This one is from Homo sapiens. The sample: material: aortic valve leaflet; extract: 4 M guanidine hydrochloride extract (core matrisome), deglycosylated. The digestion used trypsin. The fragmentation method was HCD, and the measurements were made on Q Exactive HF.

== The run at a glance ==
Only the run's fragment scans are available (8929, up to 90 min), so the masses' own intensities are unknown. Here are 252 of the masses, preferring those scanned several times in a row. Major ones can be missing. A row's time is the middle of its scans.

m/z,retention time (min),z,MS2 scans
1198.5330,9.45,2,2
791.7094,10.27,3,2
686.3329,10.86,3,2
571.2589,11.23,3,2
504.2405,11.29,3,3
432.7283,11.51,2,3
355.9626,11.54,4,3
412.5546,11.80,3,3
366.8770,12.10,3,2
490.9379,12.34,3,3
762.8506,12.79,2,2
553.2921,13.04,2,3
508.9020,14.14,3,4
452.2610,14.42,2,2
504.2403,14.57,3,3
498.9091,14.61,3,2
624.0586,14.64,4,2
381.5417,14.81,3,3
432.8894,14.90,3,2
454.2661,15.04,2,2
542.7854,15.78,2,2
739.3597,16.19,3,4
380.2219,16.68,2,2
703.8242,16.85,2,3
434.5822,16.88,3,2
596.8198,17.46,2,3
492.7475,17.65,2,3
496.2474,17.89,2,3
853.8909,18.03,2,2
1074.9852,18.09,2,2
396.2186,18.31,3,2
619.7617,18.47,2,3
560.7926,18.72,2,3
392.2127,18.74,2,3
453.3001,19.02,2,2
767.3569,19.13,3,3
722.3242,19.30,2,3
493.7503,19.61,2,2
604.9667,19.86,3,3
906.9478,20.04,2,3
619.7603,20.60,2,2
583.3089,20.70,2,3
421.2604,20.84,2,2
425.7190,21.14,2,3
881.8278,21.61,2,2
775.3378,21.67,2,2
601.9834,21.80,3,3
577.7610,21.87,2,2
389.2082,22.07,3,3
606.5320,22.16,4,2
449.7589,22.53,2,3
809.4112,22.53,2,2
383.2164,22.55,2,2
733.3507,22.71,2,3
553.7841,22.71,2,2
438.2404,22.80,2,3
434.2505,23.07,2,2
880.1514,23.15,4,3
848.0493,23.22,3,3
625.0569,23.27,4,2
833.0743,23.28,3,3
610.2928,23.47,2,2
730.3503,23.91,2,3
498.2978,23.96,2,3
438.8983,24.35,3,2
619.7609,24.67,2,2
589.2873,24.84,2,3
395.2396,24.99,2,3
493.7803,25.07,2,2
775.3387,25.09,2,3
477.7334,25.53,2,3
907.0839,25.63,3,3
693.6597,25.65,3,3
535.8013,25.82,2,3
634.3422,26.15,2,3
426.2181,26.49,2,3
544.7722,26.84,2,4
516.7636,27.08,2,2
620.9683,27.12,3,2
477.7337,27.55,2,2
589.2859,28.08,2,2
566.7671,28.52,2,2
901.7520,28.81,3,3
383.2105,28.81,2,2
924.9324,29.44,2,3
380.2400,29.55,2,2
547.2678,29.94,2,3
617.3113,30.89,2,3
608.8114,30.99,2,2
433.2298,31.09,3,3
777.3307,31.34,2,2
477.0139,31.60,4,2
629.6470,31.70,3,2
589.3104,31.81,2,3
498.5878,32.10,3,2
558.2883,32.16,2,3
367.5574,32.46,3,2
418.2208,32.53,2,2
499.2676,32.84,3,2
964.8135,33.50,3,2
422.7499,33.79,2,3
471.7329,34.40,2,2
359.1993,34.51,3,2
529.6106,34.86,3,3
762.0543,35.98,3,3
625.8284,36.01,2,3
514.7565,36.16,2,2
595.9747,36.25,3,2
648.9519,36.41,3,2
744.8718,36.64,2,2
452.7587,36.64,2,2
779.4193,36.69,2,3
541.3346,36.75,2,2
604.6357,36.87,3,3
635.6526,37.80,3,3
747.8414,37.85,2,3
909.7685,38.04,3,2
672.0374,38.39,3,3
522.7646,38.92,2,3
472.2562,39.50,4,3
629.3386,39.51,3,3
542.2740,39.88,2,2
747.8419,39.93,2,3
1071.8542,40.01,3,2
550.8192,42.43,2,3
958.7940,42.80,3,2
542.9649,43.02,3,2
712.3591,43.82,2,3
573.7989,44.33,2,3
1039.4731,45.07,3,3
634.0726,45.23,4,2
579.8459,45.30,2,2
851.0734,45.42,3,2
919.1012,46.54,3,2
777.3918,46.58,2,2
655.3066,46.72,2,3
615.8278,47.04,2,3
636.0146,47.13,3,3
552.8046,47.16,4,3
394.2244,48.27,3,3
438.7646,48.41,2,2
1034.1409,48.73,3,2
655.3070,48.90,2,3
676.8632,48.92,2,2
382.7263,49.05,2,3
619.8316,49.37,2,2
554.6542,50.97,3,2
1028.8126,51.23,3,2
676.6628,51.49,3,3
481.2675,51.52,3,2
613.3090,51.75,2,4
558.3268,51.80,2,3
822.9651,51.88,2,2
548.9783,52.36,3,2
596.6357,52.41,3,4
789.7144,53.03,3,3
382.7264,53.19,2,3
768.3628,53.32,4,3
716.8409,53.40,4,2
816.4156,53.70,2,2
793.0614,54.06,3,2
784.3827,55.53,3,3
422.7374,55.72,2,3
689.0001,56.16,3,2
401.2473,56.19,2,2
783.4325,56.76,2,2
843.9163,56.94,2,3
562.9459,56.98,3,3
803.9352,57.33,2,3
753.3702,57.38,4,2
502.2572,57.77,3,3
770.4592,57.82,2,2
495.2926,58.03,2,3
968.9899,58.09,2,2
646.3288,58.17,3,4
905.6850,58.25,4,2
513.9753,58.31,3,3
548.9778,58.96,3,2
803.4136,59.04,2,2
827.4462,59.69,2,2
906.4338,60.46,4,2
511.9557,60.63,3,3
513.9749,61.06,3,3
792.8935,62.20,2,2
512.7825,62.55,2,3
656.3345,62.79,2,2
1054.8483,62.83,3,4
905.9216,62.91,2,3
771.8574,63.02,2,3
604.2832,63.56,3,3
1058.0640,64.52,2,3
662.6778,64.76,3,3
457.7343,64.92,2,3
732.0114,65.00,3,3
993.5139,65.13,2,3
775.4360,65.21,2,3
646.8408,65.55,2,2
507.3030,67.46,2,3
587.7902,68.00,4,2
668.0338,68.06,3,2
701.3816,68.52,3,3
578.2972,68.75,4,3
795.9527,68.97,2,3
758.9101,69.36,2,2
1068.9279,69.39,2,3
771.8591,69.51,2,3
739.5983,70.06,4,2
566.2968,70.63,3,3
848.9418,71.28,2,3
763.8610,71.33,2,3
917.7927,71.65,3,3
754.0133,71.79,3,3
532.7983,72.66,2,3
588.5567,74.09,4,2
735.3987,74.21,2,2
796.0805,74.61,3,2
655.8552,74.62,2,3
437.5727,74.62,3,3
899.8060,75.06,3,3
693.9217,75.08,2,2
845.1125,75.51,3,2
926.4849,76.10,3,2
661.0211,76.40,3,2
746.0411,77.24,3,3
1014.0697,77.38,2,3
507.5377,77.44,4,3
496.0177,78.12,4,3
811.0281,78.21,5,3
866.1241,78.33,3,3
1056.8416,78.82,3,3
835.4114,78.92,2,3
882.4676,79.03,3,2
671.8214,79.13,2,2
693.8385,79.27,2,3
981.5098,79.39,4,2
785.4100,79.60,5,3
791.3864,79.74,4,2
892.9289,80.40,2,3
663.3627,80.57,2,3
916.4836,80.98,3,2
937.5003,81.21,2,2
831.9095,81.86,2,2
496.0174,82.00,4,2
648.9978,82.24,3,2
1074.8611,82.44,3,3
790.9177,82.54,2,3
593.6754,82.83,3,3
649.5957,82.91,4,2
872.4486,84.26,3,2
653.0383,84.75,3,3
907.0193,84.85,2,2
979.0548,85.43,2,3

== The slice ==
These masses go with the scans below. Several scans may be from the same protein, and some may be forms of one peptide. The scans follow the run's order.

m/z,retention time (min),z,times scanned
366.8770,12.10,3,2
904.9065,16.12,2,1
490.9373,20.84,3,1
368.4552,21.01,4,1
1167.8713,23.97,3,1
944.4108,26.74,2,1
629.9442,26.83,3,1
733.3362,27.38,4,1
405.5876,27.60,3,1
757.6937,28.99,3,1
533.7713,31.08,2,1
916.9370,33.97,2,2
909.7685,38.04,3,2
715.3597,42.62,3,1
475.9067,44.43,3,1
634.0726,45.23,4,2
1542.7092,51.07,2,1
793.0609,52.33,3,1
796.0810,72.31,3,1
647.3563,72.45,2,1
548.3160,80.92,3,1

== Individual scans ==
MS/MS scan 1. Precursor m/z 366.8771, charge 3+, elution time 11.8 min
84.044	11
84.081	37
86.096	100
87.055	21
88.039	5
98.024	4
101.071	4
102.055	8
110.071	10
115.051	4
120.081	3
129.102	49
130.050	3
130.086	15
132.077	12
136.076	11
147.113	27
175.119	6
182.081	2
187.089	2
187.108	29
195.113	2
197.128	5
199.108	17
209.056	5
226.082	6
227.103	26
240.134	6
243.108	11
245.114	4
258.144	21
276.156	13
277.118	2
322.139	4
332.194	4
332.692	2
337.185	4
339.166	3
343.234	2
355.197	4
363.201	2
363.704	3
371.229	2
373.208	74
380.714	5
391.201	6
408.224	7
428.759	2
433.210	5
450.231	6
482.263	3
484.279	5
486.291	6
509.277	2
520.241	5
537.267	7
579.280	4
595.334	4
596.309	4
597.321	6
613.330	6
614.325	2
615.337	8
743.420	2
First choice: NQLKELPEK
Conf.: almost certain
Fragment annotation: 84.044 E-H2O immonium, 84.081 K-NH3 immonium, 86.096 L/I immonium, 87.055 a1, 101.071 Q immonium, 102.055 E immonium, 129.102 y1-H2O, 130.086 y1-NH3, 147.113 y1, 187.108 y3(2+), 199.108 internal PE-CO, 226.082 b2-NH3, 227.103 internal PE, 243.108 b2, 258.144 y2-H2O, 276.156 y2, 339.166 b3-NH3, 355.197 y3-H2O, 371.229 internal LKE, 373.208 y3, 428.759 y7(2+), 486.291 y4, 596.309 b5-NH3, 597.321 y5-H2O, 613.330 b5, 615.337 y5, 743.420 y6

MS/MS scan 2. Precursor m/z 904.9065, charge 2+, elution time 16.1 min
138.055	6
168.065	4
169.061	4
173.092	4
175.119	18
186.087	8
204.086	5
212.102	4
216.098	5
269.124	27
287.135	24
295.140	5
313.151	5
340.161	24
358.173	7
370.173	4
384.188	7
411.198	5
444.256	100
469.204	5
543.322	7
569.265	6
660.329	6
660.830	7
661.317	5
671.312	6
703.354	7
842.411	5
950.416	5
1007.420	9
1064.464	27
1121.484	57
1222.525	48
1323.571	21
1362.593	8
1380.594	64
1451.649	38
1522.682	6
First choice: ANTAAGTTGGGSC(+57.02)C(+57.02)VPTAR
Conf.: almost certain
Fragment annotation: 169.061 b2-NH3, 173.092 internal TA, 175.119 y1, 186.087 b2, 216.098 internal NT, 269.124 b3-H2O, 287.135 b3, 340.161 b4-H2O, 358.173 b4, 411.198 b5-H2O, 444.256 y4, 469.204 b6-NH3, 543.322 y5, 569.265 b7-H2O, 671.312 b8-NH3, 703.354 y6, 950.416 y8, 1064.464 y10, 1121.484 y11, 1222.525 y12, 1323.571 y13, 1362.593 y14-H2O, 1380.594 y14, 1451.649 y15, 1522.682 y16

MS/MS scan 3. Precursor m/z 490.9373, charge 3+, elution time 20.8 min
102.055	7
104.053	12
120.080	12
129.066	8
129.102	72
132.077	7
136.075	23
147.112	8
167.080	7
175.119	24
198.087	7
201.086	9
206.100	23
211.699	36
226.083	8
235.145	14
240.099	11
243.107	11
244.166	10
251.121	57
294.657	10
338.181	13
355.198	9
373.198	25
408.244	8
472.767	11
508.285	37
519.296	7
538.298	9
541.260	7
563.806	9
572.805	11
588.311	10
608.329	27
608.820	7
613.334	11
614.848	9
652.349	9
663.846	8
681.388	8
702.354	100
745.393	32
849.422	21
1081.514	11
Compared with scan 1, this peptide measures about 372.18 Da heavier. The peaks in common include that scan's b2, b5 and y1. Moved by the same mass, divided by the ion's charge: scan 1's y3 to 745.393 (y6 here), y3(2+) to 373.198 (y6(2+) here), y7(2+) to 614.848 (y10(2+) here).
First choice: NQLKELPEKM(+15.99)PK
Conf.: almost certain
Fragment annotation: 102.055 E immonium, 104.053 M immonium, 129.102 y1-H2O, 147.112 y1, 226.083 b2-NH3, 243.107 b2, 244.166 y2, 338.181 b3-H2O, 355.198 b6-NH3(2+), 373.198 y6(2+), 519.296 y4, 613.334 b5, 614.848 y10(2+), 681.388 y6-CH4SO, 745.393 y6

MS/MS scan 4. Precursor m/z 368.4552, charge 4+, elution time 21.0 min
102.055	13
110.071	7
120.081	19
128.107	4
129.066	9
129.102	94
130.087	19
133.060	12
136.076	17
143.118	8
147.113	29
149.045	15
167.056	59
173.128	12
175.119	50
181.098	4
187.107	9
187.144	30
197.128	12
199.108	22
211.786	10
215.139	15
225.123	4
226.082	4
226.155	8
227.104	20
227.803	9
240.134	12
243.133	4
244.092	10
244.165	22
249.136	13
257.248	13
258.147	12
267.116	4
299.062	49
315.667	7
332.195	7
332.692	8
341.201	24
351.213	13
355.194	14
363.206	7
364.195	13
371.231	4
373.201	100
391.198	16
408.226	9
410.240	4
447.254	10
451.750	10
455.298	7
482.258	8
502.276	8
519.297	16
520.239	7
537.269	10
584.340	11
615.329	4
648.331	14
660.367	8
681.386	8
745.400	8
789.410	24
Same neutral mass as scan 3, in a different charge state and at about the same time. The peaks in common include scan 3's y1, y2, y4, y6 and y6(2+).
First choice: NQLKELPEKM(+15.99)PK
Conf.: almost certain
Fragment annotation: 102.055 E immonium, 129.102 y1-H2O, 130.087 y1-NH3, 147.113 y1, 226.082 b2-NH3, 226.155 y2-H2O, 244.165 y2, 249.136 y6(3+), 315.667 y5-H2O(2+), 341.201 y6-CH4SO(2+), 355.194 b6-NH3(2+), 364.195 prec-NH3(4+), 371.231 internal LKE, 373.201 y6(2+), 391.198 y3, 410.240 y10(3+), 455.298 y4-CH4SO, 502.276 y4-NH3, 519.297 y4, 584.340 y5-CH4SO, 648.331 y5, 745.400 y6

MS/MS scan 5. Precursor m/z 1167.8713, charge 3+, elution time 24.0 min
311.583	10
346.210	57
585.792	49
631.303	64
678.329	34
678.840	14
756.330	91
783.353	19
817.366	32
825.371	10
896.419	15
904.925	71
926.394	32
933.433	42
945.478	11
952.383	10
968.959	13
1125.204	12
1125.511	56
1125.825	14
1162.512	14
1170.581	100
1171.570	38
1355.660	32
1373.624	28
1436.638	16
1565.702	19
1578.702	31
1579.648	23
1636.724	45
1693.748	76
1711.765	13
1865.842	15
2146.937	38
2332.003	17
First choice: GAP(+15.99)GDRGEP(+15.99)GPP(+15.99)GPAGFAGPP(+15.99)GADGQPGAKGEP(+15.99)GDAGAK
Conf.: less likely
Fragment annotation: 346.210 y4, 585.792 y13(2+), 631.303 y7, 678.329 y15(2+), 756.330 b8, 783.353 b17(2+), 817.366 y9, 896.419 y20-NH3(2+), 904.925 y20(2+), 926.394 b10, 933.433 y21(2+), 945.478 y10, 968.959 y22(2+), 1170.581 y13, 1355.660 y15, 1373.624 y31(2+), 1565.702 b17, 1578.702 b35(2+), 1636.724 b18, 1693.748 b19, 1711.765 y19, 1865.842 y21, 2146.937 b24, 2332.003 b26

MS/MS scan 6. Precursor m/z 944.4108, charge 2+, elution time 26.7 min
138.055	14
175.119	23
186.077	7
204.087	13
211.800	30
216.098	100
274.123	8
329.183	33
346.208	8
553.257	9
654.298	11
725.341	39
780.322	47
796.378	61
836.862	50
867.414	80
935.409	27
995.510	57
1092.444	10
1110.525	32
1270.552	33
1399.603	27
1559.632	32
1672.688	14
First choice: SQLC(+57.02)EC(+57.02)DKAAATC(+57.02)FAR
Conf.: almost certain
Fragment annotation: 175.119 y1, 216.098 b2, 274.123 internal LC(+57.02), 329.183 b3, 553.257 y4, 654.298 y5, 725.341 y6, 780.322 y13(2+), 796.378 y7, 836.862 y14(2+), 867.414 y8, 935.409 prec-H2O(2+), 995.510 y9, 1092.444 b9, 1110.525 y10, 1270.552 y11, 1399.603 y12, 1559.632 y13

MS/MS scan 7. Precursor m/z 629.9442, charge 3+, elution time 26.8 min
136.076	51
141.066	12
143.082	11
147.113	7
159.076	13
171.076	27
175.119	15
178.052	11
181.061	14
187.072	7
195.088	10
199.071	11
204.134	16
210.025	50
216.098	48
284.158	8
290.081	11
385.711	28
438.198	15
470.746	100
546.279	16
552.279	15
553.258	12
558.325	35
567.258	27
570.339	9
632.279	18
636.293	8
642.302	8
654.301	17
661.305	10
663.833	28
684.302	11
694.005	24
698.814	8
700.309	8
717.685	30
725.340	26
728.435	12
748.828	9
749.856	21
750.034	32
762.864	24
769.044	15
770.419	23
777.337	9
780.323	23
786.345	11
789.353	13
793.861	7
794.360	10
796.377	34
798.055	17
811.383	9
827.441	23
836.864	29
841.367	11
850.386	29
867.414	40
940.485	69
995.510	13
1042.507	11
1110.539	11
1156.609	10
The same neutral mass as scan 6, in a different charge state and at about the same time. Recurring here: scan 6's y5, y6, y7, y8, y9, y10, y13(2+) and y14(2+).
First choice: SQLC(+57.02)EC(+57.02)DKAAATC(+57.02)FAR
Conf.: almost certain
Fragment annotation: 175.119 y1, 199.071 b2-NH3, 216.098 b2, 553.258 y4, 636.293 y5-H2O, 654.301 y5, 700.309 y12(2+), 725.340 y6, 780.323 y13(2+), 796.377 y7, 836.864 y14(2+), 850.386 y8-NH3, 867.414 y8, 995.510 y9, 1110.539 y10

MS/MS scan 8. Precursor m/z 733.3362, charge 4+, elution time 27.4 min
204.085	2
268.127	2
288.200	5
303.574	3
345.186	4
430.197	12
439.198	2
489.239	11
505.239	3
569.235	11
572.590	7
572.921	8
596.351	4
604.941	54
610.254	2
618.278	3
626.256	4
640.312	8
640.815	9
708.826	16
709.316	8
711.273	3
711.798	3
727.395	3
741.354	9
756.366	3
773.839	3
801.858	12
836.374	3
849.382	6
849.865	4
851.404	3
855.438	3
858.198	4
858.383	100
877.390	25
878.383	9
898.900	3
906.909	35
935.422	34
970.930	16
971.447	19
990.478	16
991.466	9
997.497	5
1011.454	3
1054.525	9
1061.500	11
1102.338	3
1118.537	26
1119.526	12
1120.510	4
First choice: GPP(+15.99)GPM(+15.99)GPPGLAGPP(+15.99)GESGREGAP(+15.99)GAEGSP(+15.99)GR
Conf.: less likely
Other contenders: GP(+15.99)P(+15.99)GPMGPPGLAGPP(+15.99)GESGREGAP(+15.99)GAEGSP(+15.99)GR [less likely]
Fragment annotation for the first candidate: 268.127 b3, 345.186 y3, 430.197 y9(2+), 489.239 y5, 505.239 b6-CH4SO, 569.235 b6, 572.590 y18(3+), 572.921 y18(3+) 13C, 604.941 y19(3+), 618.278 y6, 626.256 b7, 708.826 y15(2+), 756.366 b9-CH4SO, 801.858 y17(2+), 849.382 y18-H2O(2+), 849.865 y18-NH3(2+), 858.383 y18(2+), 877.390 b10, 906.909 y19(2+), 935.422 y20(2+), 970.930 y21(2+), 990.478 b11, 1054.525 b13-CH4SO, 1061.500 b12, 1118.537 b13

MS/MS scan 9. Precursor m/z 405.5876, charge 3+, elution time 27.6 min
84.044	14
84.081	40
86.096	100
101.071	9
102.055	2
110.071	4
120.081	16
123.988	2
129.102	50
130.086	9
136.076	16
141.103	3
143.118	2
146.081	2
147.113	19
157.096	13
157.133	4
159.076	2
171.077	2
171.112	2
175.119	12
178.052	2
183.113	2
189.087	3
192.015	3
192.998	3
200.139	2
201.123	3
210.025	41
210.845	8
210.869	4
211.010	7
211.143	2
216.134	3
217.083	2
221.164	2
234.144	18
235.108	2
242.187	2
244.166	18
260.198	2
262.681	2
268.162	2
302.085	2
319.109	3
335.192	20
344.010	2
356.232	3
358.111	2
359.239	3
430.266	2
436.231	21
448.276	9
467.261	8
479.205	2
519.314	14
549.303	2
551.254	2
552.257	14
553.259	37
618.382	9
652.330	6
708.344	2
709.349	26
First choice: IKNLQVALTSK
Conf.: almost certain
Fragment annotation: 84.044 Q-NH3 immonium, 84.081 K-NH3 immonium, 86.096 L/I immonium, 101.071 Q immonium, 129.102 y1-H2O, 130.086 y1-NH3, 147.113 y1, 216.134 y2-H2O, 234.144 y2, 242.187 b2, 335.192 y3, 356.232 b3, 430.266 y8(2+), 448.276 y4, 519.314 y5, 618.382 y6

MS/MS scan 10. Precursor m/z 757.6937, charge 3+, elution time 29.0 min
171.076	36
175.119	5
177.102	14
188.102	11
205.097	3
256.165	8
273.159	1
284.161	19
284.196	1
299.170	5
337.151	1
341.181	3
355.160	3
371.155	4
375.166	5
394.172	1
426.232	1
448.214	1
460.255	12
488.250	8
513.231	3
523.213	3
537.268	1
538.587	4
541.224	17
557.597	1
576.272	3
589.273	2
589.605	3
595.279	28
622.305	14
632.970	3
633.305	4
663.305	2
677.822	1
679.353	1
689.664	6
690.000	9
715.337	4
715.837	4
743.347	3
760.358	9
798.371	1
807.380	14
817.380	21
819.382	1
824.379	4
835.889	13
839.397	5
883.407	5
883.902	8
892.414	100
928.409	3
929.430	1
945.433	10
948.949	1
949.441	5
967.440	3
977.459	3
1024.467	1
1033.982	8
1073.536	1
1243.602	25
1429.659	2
First choice: no confident match

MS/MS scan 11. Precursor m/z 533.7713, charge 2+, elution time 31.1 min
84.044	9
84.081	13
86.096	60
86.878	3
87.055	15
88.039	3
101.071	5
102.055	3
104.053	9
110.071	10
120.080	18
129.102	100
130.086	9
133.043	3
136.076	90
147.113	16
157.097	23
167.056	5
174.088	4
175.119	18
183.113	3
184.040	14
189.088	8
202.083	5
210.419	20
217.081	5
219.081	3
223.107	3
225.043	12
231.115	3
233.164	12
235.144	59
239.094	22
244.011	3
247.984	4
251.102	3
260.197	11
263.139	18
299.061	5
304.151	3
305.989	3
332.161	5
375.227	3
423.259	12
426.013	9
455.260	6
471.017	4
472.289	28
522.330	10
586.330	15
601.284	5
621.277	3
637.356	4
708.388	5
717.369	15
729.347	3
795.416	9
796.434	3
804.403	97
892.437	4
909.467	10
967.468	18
First choice: VYSMNPSIR
Conf.: almost certain
Fragment annotation: 86.096 L/I immonium, 87.055 N immonium, 104.053 M immonium, 136.076 Y immonium, 175.119 y1, 219.081 internal SM, 223.107 internal YS-CO, 235.144 a2, 251.102 internal YS, 263.139 b2, 332.161 b3-H2O, 455.260 y4-NH3, 472.289 y4, 586.330 y5, 717.369 y6, 804.403 y7, 967.468 y8

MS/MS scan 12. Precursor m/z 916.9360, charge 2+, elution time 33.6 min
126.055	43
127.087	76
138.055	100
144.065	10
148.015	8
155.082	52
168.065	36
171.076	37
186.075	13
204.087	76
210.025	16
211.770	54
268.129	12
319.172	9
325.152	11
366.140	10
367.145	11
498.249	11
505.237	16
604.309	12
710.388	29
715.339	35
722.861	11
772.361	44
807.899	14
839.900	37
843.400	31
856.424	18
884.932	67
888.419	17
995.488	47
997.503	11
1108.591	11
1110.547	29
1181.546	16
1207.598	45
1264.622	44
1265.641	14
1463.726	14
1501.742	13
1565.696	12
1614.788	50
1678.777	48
First choice: GPP(+15.99)GPM(+15.99)GPPGLAGPP(+15.99)GESGR
Conf.: less likely
Other contenders: GPP(+15.99)GP(+15.99)MGPPGLAGPP(+15.99)GESGR [less likely]
Fragment annotation for the first candidate: 127.087 a2, 155.082 b2, 171.076 internal P(+15.99)G, 268.129 b3, 319.172 y3, 325.152 b4, 498.249 y11-H2O(2+), 505.237 y5, 604.309 y13(2+), 715.339 y7, 772.361 y8, 807.899 y18-CH4SO(2+), 839.900 y18(2+), 843.400 y9, 856.424 y19-CH4SO(2+), 884.932 prec-CH4SO(2+), 888.419 y19(2+), 995.488 y11-H2O, 1110.547 y12, 1207.598 y13, 1264.622 y14, 1501.742 y17-CH4SO, 1614.788 y18-CH4SO, 1678.777 y18

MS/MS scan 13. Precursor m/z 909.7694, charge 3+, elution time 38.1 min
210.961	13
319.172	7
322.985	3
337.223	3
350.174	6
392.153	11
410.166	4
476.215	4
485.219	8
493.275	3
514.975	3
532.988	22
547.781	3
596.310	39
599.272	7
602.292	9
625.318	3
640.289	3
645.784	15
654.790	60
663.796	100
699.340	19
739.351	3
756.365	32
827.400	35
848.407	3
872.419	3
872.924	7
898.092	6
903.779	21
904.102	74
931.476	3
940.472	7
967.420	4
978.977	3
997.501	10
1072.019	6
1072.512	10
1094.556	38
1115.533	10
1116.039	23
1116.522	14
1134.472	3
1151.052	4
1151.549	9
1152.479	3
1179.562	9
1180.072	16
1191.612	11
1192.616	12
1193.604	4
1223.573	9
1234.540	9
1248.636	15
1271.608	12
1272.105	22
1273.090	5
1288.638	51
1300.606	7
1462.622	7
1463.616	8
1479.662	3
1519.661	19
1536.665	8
First choice: QGPSGASGERGPPGPM(+15.99)GPPGLAGPPGESGR
Conf.: highly likely
Other contenders: QGPSGASGERGPP(+15.99)GPMGPPGLAGPPGESGR [less likely]
Fragment annotation for the first candidate: 319.172 y3, 350.174 y7(2+), 410.166 b5-NH3, 493.275 internal PPGLAG, 547.781 y12(2+), 596.310 y13(2+), 602.292 y6, 699.340 y7, 756.365 y8, 827.400 y9, 872.419 y19(2+), 872.924 y19(2+) 13C, 904.102 prec-NH3(3+), 940.472 y10, 967.420 b11-NH3, 978.977 y21(2+), 997.501 y11, 1072.019 y23(2+), 1072.512 y23(2+) 13C, 1094.556 y12, 1115.533 y24(2+), 1116.039 y24(2+) 13C, 1151.052 y25(2+), 1151.549 y25(2+) 13C, 1179.562 y26(2+), 1180.072 y26(2+) 13C, 1191.612 y13, 1192.616 y13 13C, 1248.636 y14, 1271.608 y28(2+), 1272.105 y28(2+) 13C, 1462.622 b16-NH3, 1463.616 b16-NH3 13C, 1479.662 b16, 1519.661 b17-NH3, 1536.665 b17

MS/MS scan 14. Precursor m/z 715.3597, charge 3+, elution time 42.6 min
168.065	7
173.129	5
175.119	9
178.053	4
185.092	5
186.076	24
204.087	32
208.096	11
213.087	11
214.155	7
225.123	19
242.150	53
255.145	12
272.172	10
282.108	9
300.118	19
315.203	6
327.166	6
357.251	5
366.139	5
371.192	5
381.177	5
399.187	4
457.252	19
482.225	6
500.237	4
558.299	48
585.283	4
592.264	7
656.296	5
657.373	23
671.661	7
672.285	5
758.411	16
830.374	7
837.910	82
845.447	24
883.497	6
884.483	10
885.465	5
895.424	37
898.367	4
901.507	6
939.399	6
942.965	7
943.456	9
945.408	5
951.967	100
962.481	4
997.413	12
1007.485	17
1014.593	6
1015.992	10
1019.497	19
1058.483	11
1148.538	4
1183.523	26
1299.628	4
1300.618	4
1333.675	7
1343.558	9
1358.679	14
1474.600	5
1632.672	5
First choice: LQLDC(+57.02)RPLEGN(+0.98)STVTGQPR via the M+2 peak
Conf.: highly likely
Fragment annotation: 175.119 y1, 214.155 a2, 225.123 b2-NH3, 242.150 b2, 255.145 y2-NH3, 272.172 y2, 457.252 y4, 558.299 y5, 657.373 y6, 758.411 y7, 845.447 y8, 943.456 y9-NH3

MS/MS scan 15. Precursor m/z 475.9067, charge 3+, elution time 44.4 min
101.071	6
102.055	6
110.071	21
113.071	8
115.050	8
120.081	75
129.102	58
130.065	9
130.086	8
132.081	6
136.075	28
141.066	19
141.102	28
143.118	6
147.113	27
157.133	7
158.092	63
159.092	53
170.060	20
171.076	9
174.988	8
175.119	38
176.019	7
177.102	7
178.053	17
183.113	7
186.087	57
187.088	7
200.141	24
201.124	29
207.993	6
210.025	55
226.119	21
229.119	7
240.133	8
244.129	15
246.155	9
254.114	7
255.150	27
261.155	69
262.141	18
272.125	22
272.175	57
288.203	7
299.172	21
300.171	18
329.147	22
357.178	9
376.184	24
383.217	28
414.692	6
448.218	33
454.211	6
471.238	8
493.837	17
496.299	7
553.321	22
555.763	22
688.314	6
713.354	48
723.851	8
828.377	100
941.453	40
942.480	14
First choice: NAIWIDC(+57.02)GIHAR
Conf.: almost certain
Fragment annotation: 110.071 H immonium, 158.092 a2, 159.092 W immonium, 175.119 y1, 186.087 b2, 246.155 y2, 299.172 b3, 357.178 y6(2+), 383.217 y3, 414.692 y7(2+), 471.238 y8(2+), 496.299 y4, 553.321 y5, 555.763 y9-NH3(2+), 713.354 b6, 828.377 y7, 941.453 y8

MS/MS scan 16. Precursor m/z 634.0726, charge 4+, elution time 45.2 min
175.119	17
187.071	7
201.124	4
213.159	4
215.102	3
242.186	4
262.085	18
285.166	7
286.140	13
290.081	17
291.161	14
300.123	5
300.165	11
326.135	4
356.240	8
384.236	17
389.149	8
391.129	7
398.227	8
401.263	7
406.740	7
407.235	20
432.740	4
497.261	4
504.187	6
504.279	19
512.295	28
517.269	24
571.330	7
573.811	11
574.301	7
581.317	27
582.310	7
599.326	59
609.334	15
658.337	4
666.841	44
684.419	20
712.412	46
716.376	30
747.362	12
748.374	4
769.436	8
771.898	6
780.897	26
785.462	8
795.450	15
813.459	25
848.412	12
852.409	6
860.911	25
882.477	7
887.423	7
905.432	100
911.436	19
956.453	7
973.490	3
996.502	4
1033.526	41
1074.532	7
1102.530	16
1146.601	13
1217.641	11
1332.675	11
First choice: RQVQSLTC(+57.02)EVDALKGTNESLER
Conf.: almost certain
Fragment annotation: 175.119 y1, 187.071 internal DA, 201.124 internal SL, 215.102 internal VD, 242.186 internal LK, 262.085 internal TC(+57.02), 285.166 b2, 286.140 internal VDA, 290.081 internal C(+57.02)E, 291.161 b5-H2O(2+), 300.165 b5(2+), 356.240 a3, 384.236 b3, 389.149 internal C(+57.02)EV, 391.129 internal TC(+57.02)E, 398.227 b7-H2O(2+), 407.235 b7(2+), 504.279 y4, 512.295 b4, 517.269 y9(2+), 571.330 a5, 573.811 y10(2+), 581.317 b5-H2O, 599.326 b5, 609.334 y11(2+), 666.841 y12(2+), 684.419 a6, 712.412 b6, 716.376 y13(2+), 747.362 y6, 771.898 y14-H2O(2+), 780.897 y14(2+), 785.462 a7, 795.450 b7-H2O, 813.459 b7, 848.412 y7, 852.409 y15-NH3(2+), 860.911 y15(2+), 887.423 y8-H2O, 905.432 y8, 911.436 y16(2+), 956.453 b8-NH3, 973.490 b8, 1033.526 y9, 1074.532 a9, 1102.530 b9, 1146.601 y10, 1217.641 y11, 1332.675 y12

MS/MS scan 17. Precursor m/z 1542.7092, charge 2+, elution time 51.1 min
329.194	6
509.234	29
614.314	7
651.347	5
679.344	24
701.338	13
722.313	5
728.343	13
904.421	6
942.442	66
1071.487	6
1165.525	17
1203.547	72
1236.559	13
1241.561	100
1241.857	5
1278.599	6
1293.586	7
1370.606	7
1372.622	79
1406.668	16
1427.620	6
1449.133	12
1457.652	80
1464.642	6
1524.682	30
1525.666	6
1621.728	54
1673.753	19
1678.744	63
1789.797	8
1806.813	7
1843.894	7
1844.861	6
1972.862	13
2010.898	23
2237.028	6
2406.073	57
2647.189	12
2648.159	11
First choice: GLP(+15.99)GPP(+15.99)GAP(+15.99)GPQGFQGPPGEP(+15.99)GEP(+15.99)GASGPMGPR
Conf.: more likely than not
Fragment annotation: 329.194 y3, 509.234 internal P(+15.99)GPP(+15.99)GA, 614.314 y6, 651.347 a8, 679.344 b8, 701.338 y7, 942.442 y10, 1071.487 y11, 1203.547 y25(2+), 1241.561 y13, 1278.599 b14, 1370.606 y14, 1372.622 y29(2+), 1406.668 b15, 1427.620 y15, 1449.133 y31-NH3(2+), 1457.652 y31(2+), 1524.682 y16, 1621.728 y17, 1678.744 y18, 1789.797 y19-NH3, 1806.813 y19, 1843.894 b20, 2010.898 y21, 2406.073 y25, 2647.189 y28

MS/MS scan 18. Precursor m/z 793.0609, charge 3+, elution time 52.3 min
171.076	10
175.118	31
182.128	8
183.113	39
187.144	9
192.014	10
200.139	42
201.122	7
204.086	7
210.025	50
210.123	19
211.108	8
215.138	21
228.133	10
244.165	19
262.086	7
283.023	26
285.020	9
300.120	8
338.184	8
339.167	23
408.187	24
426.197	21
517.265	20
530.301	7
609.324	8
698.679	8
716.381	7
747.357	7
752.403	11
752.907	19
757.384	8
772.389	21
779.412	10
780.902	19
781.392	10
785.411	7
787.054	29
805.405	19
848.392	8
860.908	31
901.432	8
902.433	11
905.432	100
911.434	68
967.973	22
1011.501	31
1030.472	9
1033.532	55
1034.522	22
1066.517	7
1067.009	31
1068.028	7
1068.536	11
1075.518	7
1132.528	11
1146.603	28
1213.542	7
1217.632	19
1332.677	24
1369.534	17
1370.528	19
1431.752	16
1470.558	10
Relative to scan 16, the neutral mass is about 156.10 Da lighter. The peaks in common include that scan's y10, y11, y11(2+), y12, y13(2+), y14(2+), y15(2+) and y16(2+). Shifted by that mass: scan 16's b3 to 228.133 (b2 here).
First choice: QVQSLTC(+57.02)EVDALKGTNESLER
Conf.: almost certain
Fragment annotation: 175.118 y1, 183.113 internal SL-H2O, 187.144 internal LT-CO, 200.139 a2, 201.122 internal SL, 210.123 b2-H2O, 211.108 b2-NH3, 215.138 internal LT, 228.133 b2, 262.086 internal TC(+57.02), 338.184 b3-H2O, 339.167 b3-NH3, 426.197 b4-NH3, 517.265 y9(2+), 609.324 y11(2+), 716.381 y13(2+), 747.357 y6, 772.389 y14-NH3(2+), 780.902 y14(2+), 787.054 prec-H2O(3+), 860.908 y15(2+), 902.433 y16-H2O(2+), 905.432 y8, 911.434 y16(2+), 967.973 y17(2+), 1011.501 y18(2+), 1033.532 y9, 1066.517 y19-H2O(2+), 1067.009 y19-NH3(2+), 1075.518 y19(2+), 1146.603 y10, 1213.542 b11-H2O, 1217.632 y11, 1332.677 y12, 1431.752 y13

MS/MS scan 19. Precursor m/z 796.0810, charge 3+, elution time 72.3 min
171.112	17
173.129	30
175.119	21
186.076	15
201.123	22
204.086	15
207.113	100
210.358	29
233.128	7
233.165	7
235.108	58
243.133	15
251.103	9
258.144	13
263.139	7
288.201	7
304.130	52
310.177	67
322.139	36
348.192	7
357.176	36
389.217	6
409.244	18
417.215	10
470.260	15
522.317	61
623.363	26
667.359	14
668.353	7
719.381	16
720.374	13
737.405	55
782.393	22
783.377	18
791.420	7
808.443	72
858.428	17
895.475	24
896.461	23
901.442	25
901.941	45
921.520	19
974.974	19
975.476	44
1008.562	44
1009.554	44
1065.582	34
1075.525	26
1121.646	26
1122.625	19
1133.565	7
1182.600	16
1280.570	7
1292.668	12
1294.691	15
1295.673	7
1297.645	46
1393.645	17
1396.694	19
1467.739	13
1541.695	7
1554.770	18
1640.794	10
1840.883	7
First choice: none found

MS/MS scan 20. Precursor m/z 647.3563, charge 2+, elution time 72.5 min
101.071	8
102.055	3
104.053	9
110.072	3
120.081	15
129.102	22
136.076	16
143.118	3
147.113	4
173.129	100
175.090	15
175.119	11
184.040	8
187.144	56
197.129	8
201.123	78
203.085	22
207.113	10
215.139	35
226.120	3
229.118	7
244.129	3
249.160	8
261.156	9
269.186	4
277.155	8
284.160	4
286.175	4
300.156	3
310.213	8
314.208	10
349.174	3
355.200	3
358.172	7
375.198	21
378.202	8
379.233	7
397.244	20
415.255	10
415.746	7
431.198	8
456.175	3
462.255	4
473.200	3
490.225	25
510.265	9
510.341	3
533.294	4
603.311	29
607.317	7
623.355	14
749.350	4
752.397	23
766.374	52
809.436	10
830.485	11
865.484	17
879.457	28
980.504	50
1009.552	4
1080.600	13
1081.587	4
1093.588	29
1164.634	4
First choice: LSLDIEIATYR
Conf.: almost certain
Fragment annotation: 102.055 E immonium, 136.076 Y immonium, 173.129 a2, 175.119 y1, 201.123 b2, 286.175 internal IAT, 314.208 b3, 510.265 y4, 623.355 y5, 752.397 y6, 865.484 y7, 980.504 y8, 1093.588 y9

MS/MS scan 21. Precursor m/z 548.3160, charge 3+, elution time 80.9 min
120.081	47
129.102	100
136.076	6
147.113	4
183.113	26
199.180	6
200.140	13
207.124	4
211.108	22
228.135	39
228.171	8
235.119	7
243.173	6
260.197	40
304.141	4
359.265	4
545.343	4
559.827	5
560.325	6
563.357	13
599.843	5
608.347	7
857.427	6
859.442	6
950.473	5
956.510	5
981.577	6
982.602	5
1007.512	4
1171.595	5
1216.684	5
First choice: LNLSPHGTFLGFVKL
Conf.: almost certain
Fragment annotation: 120.081 F immonium, 200.140 a2, 207.124 internal PH-CO, 211.108 b2-NH3, 228.135 b2, 228.171 internal VK, 235.119 internal PH, 243.173 y2-NH3, 260.197 y2, 359.265 y3, 559.827 y10(2+), 560.325 y10(2+) 13C, 563.357 y5, 599.843 y11-NH3(2+), 608.347 y11(2+), 950.473 b9-NH3, 981.577 y9

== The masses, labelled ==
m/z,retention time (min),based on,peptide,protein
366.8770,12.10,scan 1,NQLKELPEK,DCN
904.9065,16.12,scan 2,ANTAAGTTGGGSC(+57.02)C(+57.02)VPTAR,INHBC
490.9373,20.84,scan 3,NQLKELPEKM(+15.99)PK,DCN
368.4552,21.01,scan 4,NQLKELPEKM(+15.99)PK,DCN
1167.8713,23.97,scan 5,GAP(+15.99)GDRGEP(+15.99)GPP(+15.99)GPAGFAGPP(+15.99)GADGQPGAKGEP(+15.99)GDAGAK (only a guess),"COL1A1, if the peptide is right"
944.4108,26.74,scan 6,SQLC(+57.02)EC(+57.02)DKAAATC(+57.02)FAR,PLA2G2A
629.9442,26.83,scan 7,SQLC(+57.02)EC(+57.02)DKAAATC(+57.02)FAR,PLA2G2A
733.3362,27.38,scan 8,GPP(+15.99)GPM(+15.99)GPPGLAGPP(+15.99)GESGREGAP(+15.99)GAEGSP(+15.99)GR (only a guess),"COL1A1, if the peptide is right"
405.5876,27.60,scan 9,IKNLQVALTSK,COL6A3
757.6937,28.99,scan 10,not assigned,-
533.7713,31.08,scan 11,VYSMNPSIR,HS3ST1
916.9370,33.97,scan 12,GPP(+15.99)GPM(+15.99)GPPGLAGPP(+15.99)GESGR (only a guess),"COL1A1, if the peptide is right"
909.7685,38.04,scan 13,QGPSGASGERGPPGPM(+15.99)GPPGLAGPPGESGR (site uncertain),COL1A1
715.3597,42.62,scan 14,LQLDC(+57.02)RPLEGN(+0.98)STVTGQPR via the M+2 peak,INHBE
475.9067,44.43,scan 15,NAIWIDC(+57.02)GIHAR,CPB2
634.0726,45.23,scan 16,RQVQSLTC(+57.02)EVDALKGTNESLER,VIM
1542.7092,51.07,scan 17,GLP(+15.99)GPP(+15.99)GAP(+15.99)GPQGFQGPPGEP(+15.99)GEP(+15.99)GASGPMGPR (uncertain),"COL1A1, if the peptide is right"
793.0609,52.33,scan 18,QVQSLTC(+57.02)EVDALKGTNESLER,VIM
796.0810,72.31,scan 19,not assigned,-
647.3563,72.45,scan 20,LSLDIEIATYR,"KRT73 (or a close relative), a contaminant"
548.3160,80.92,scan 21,LNLSPHGTFLGFVKL,TNFSF13 (or a close relative)

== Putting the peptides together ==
- Scans 1, 3 and 4: 2 peptides of Decorin (DCN, P07585). These scans cover residues 139-150 of its 359 residues.
- Scans 16 and 18: 2 peptides of Vimentin (VIM, P08670). These scans cover residues 321-342 of its 466 residues.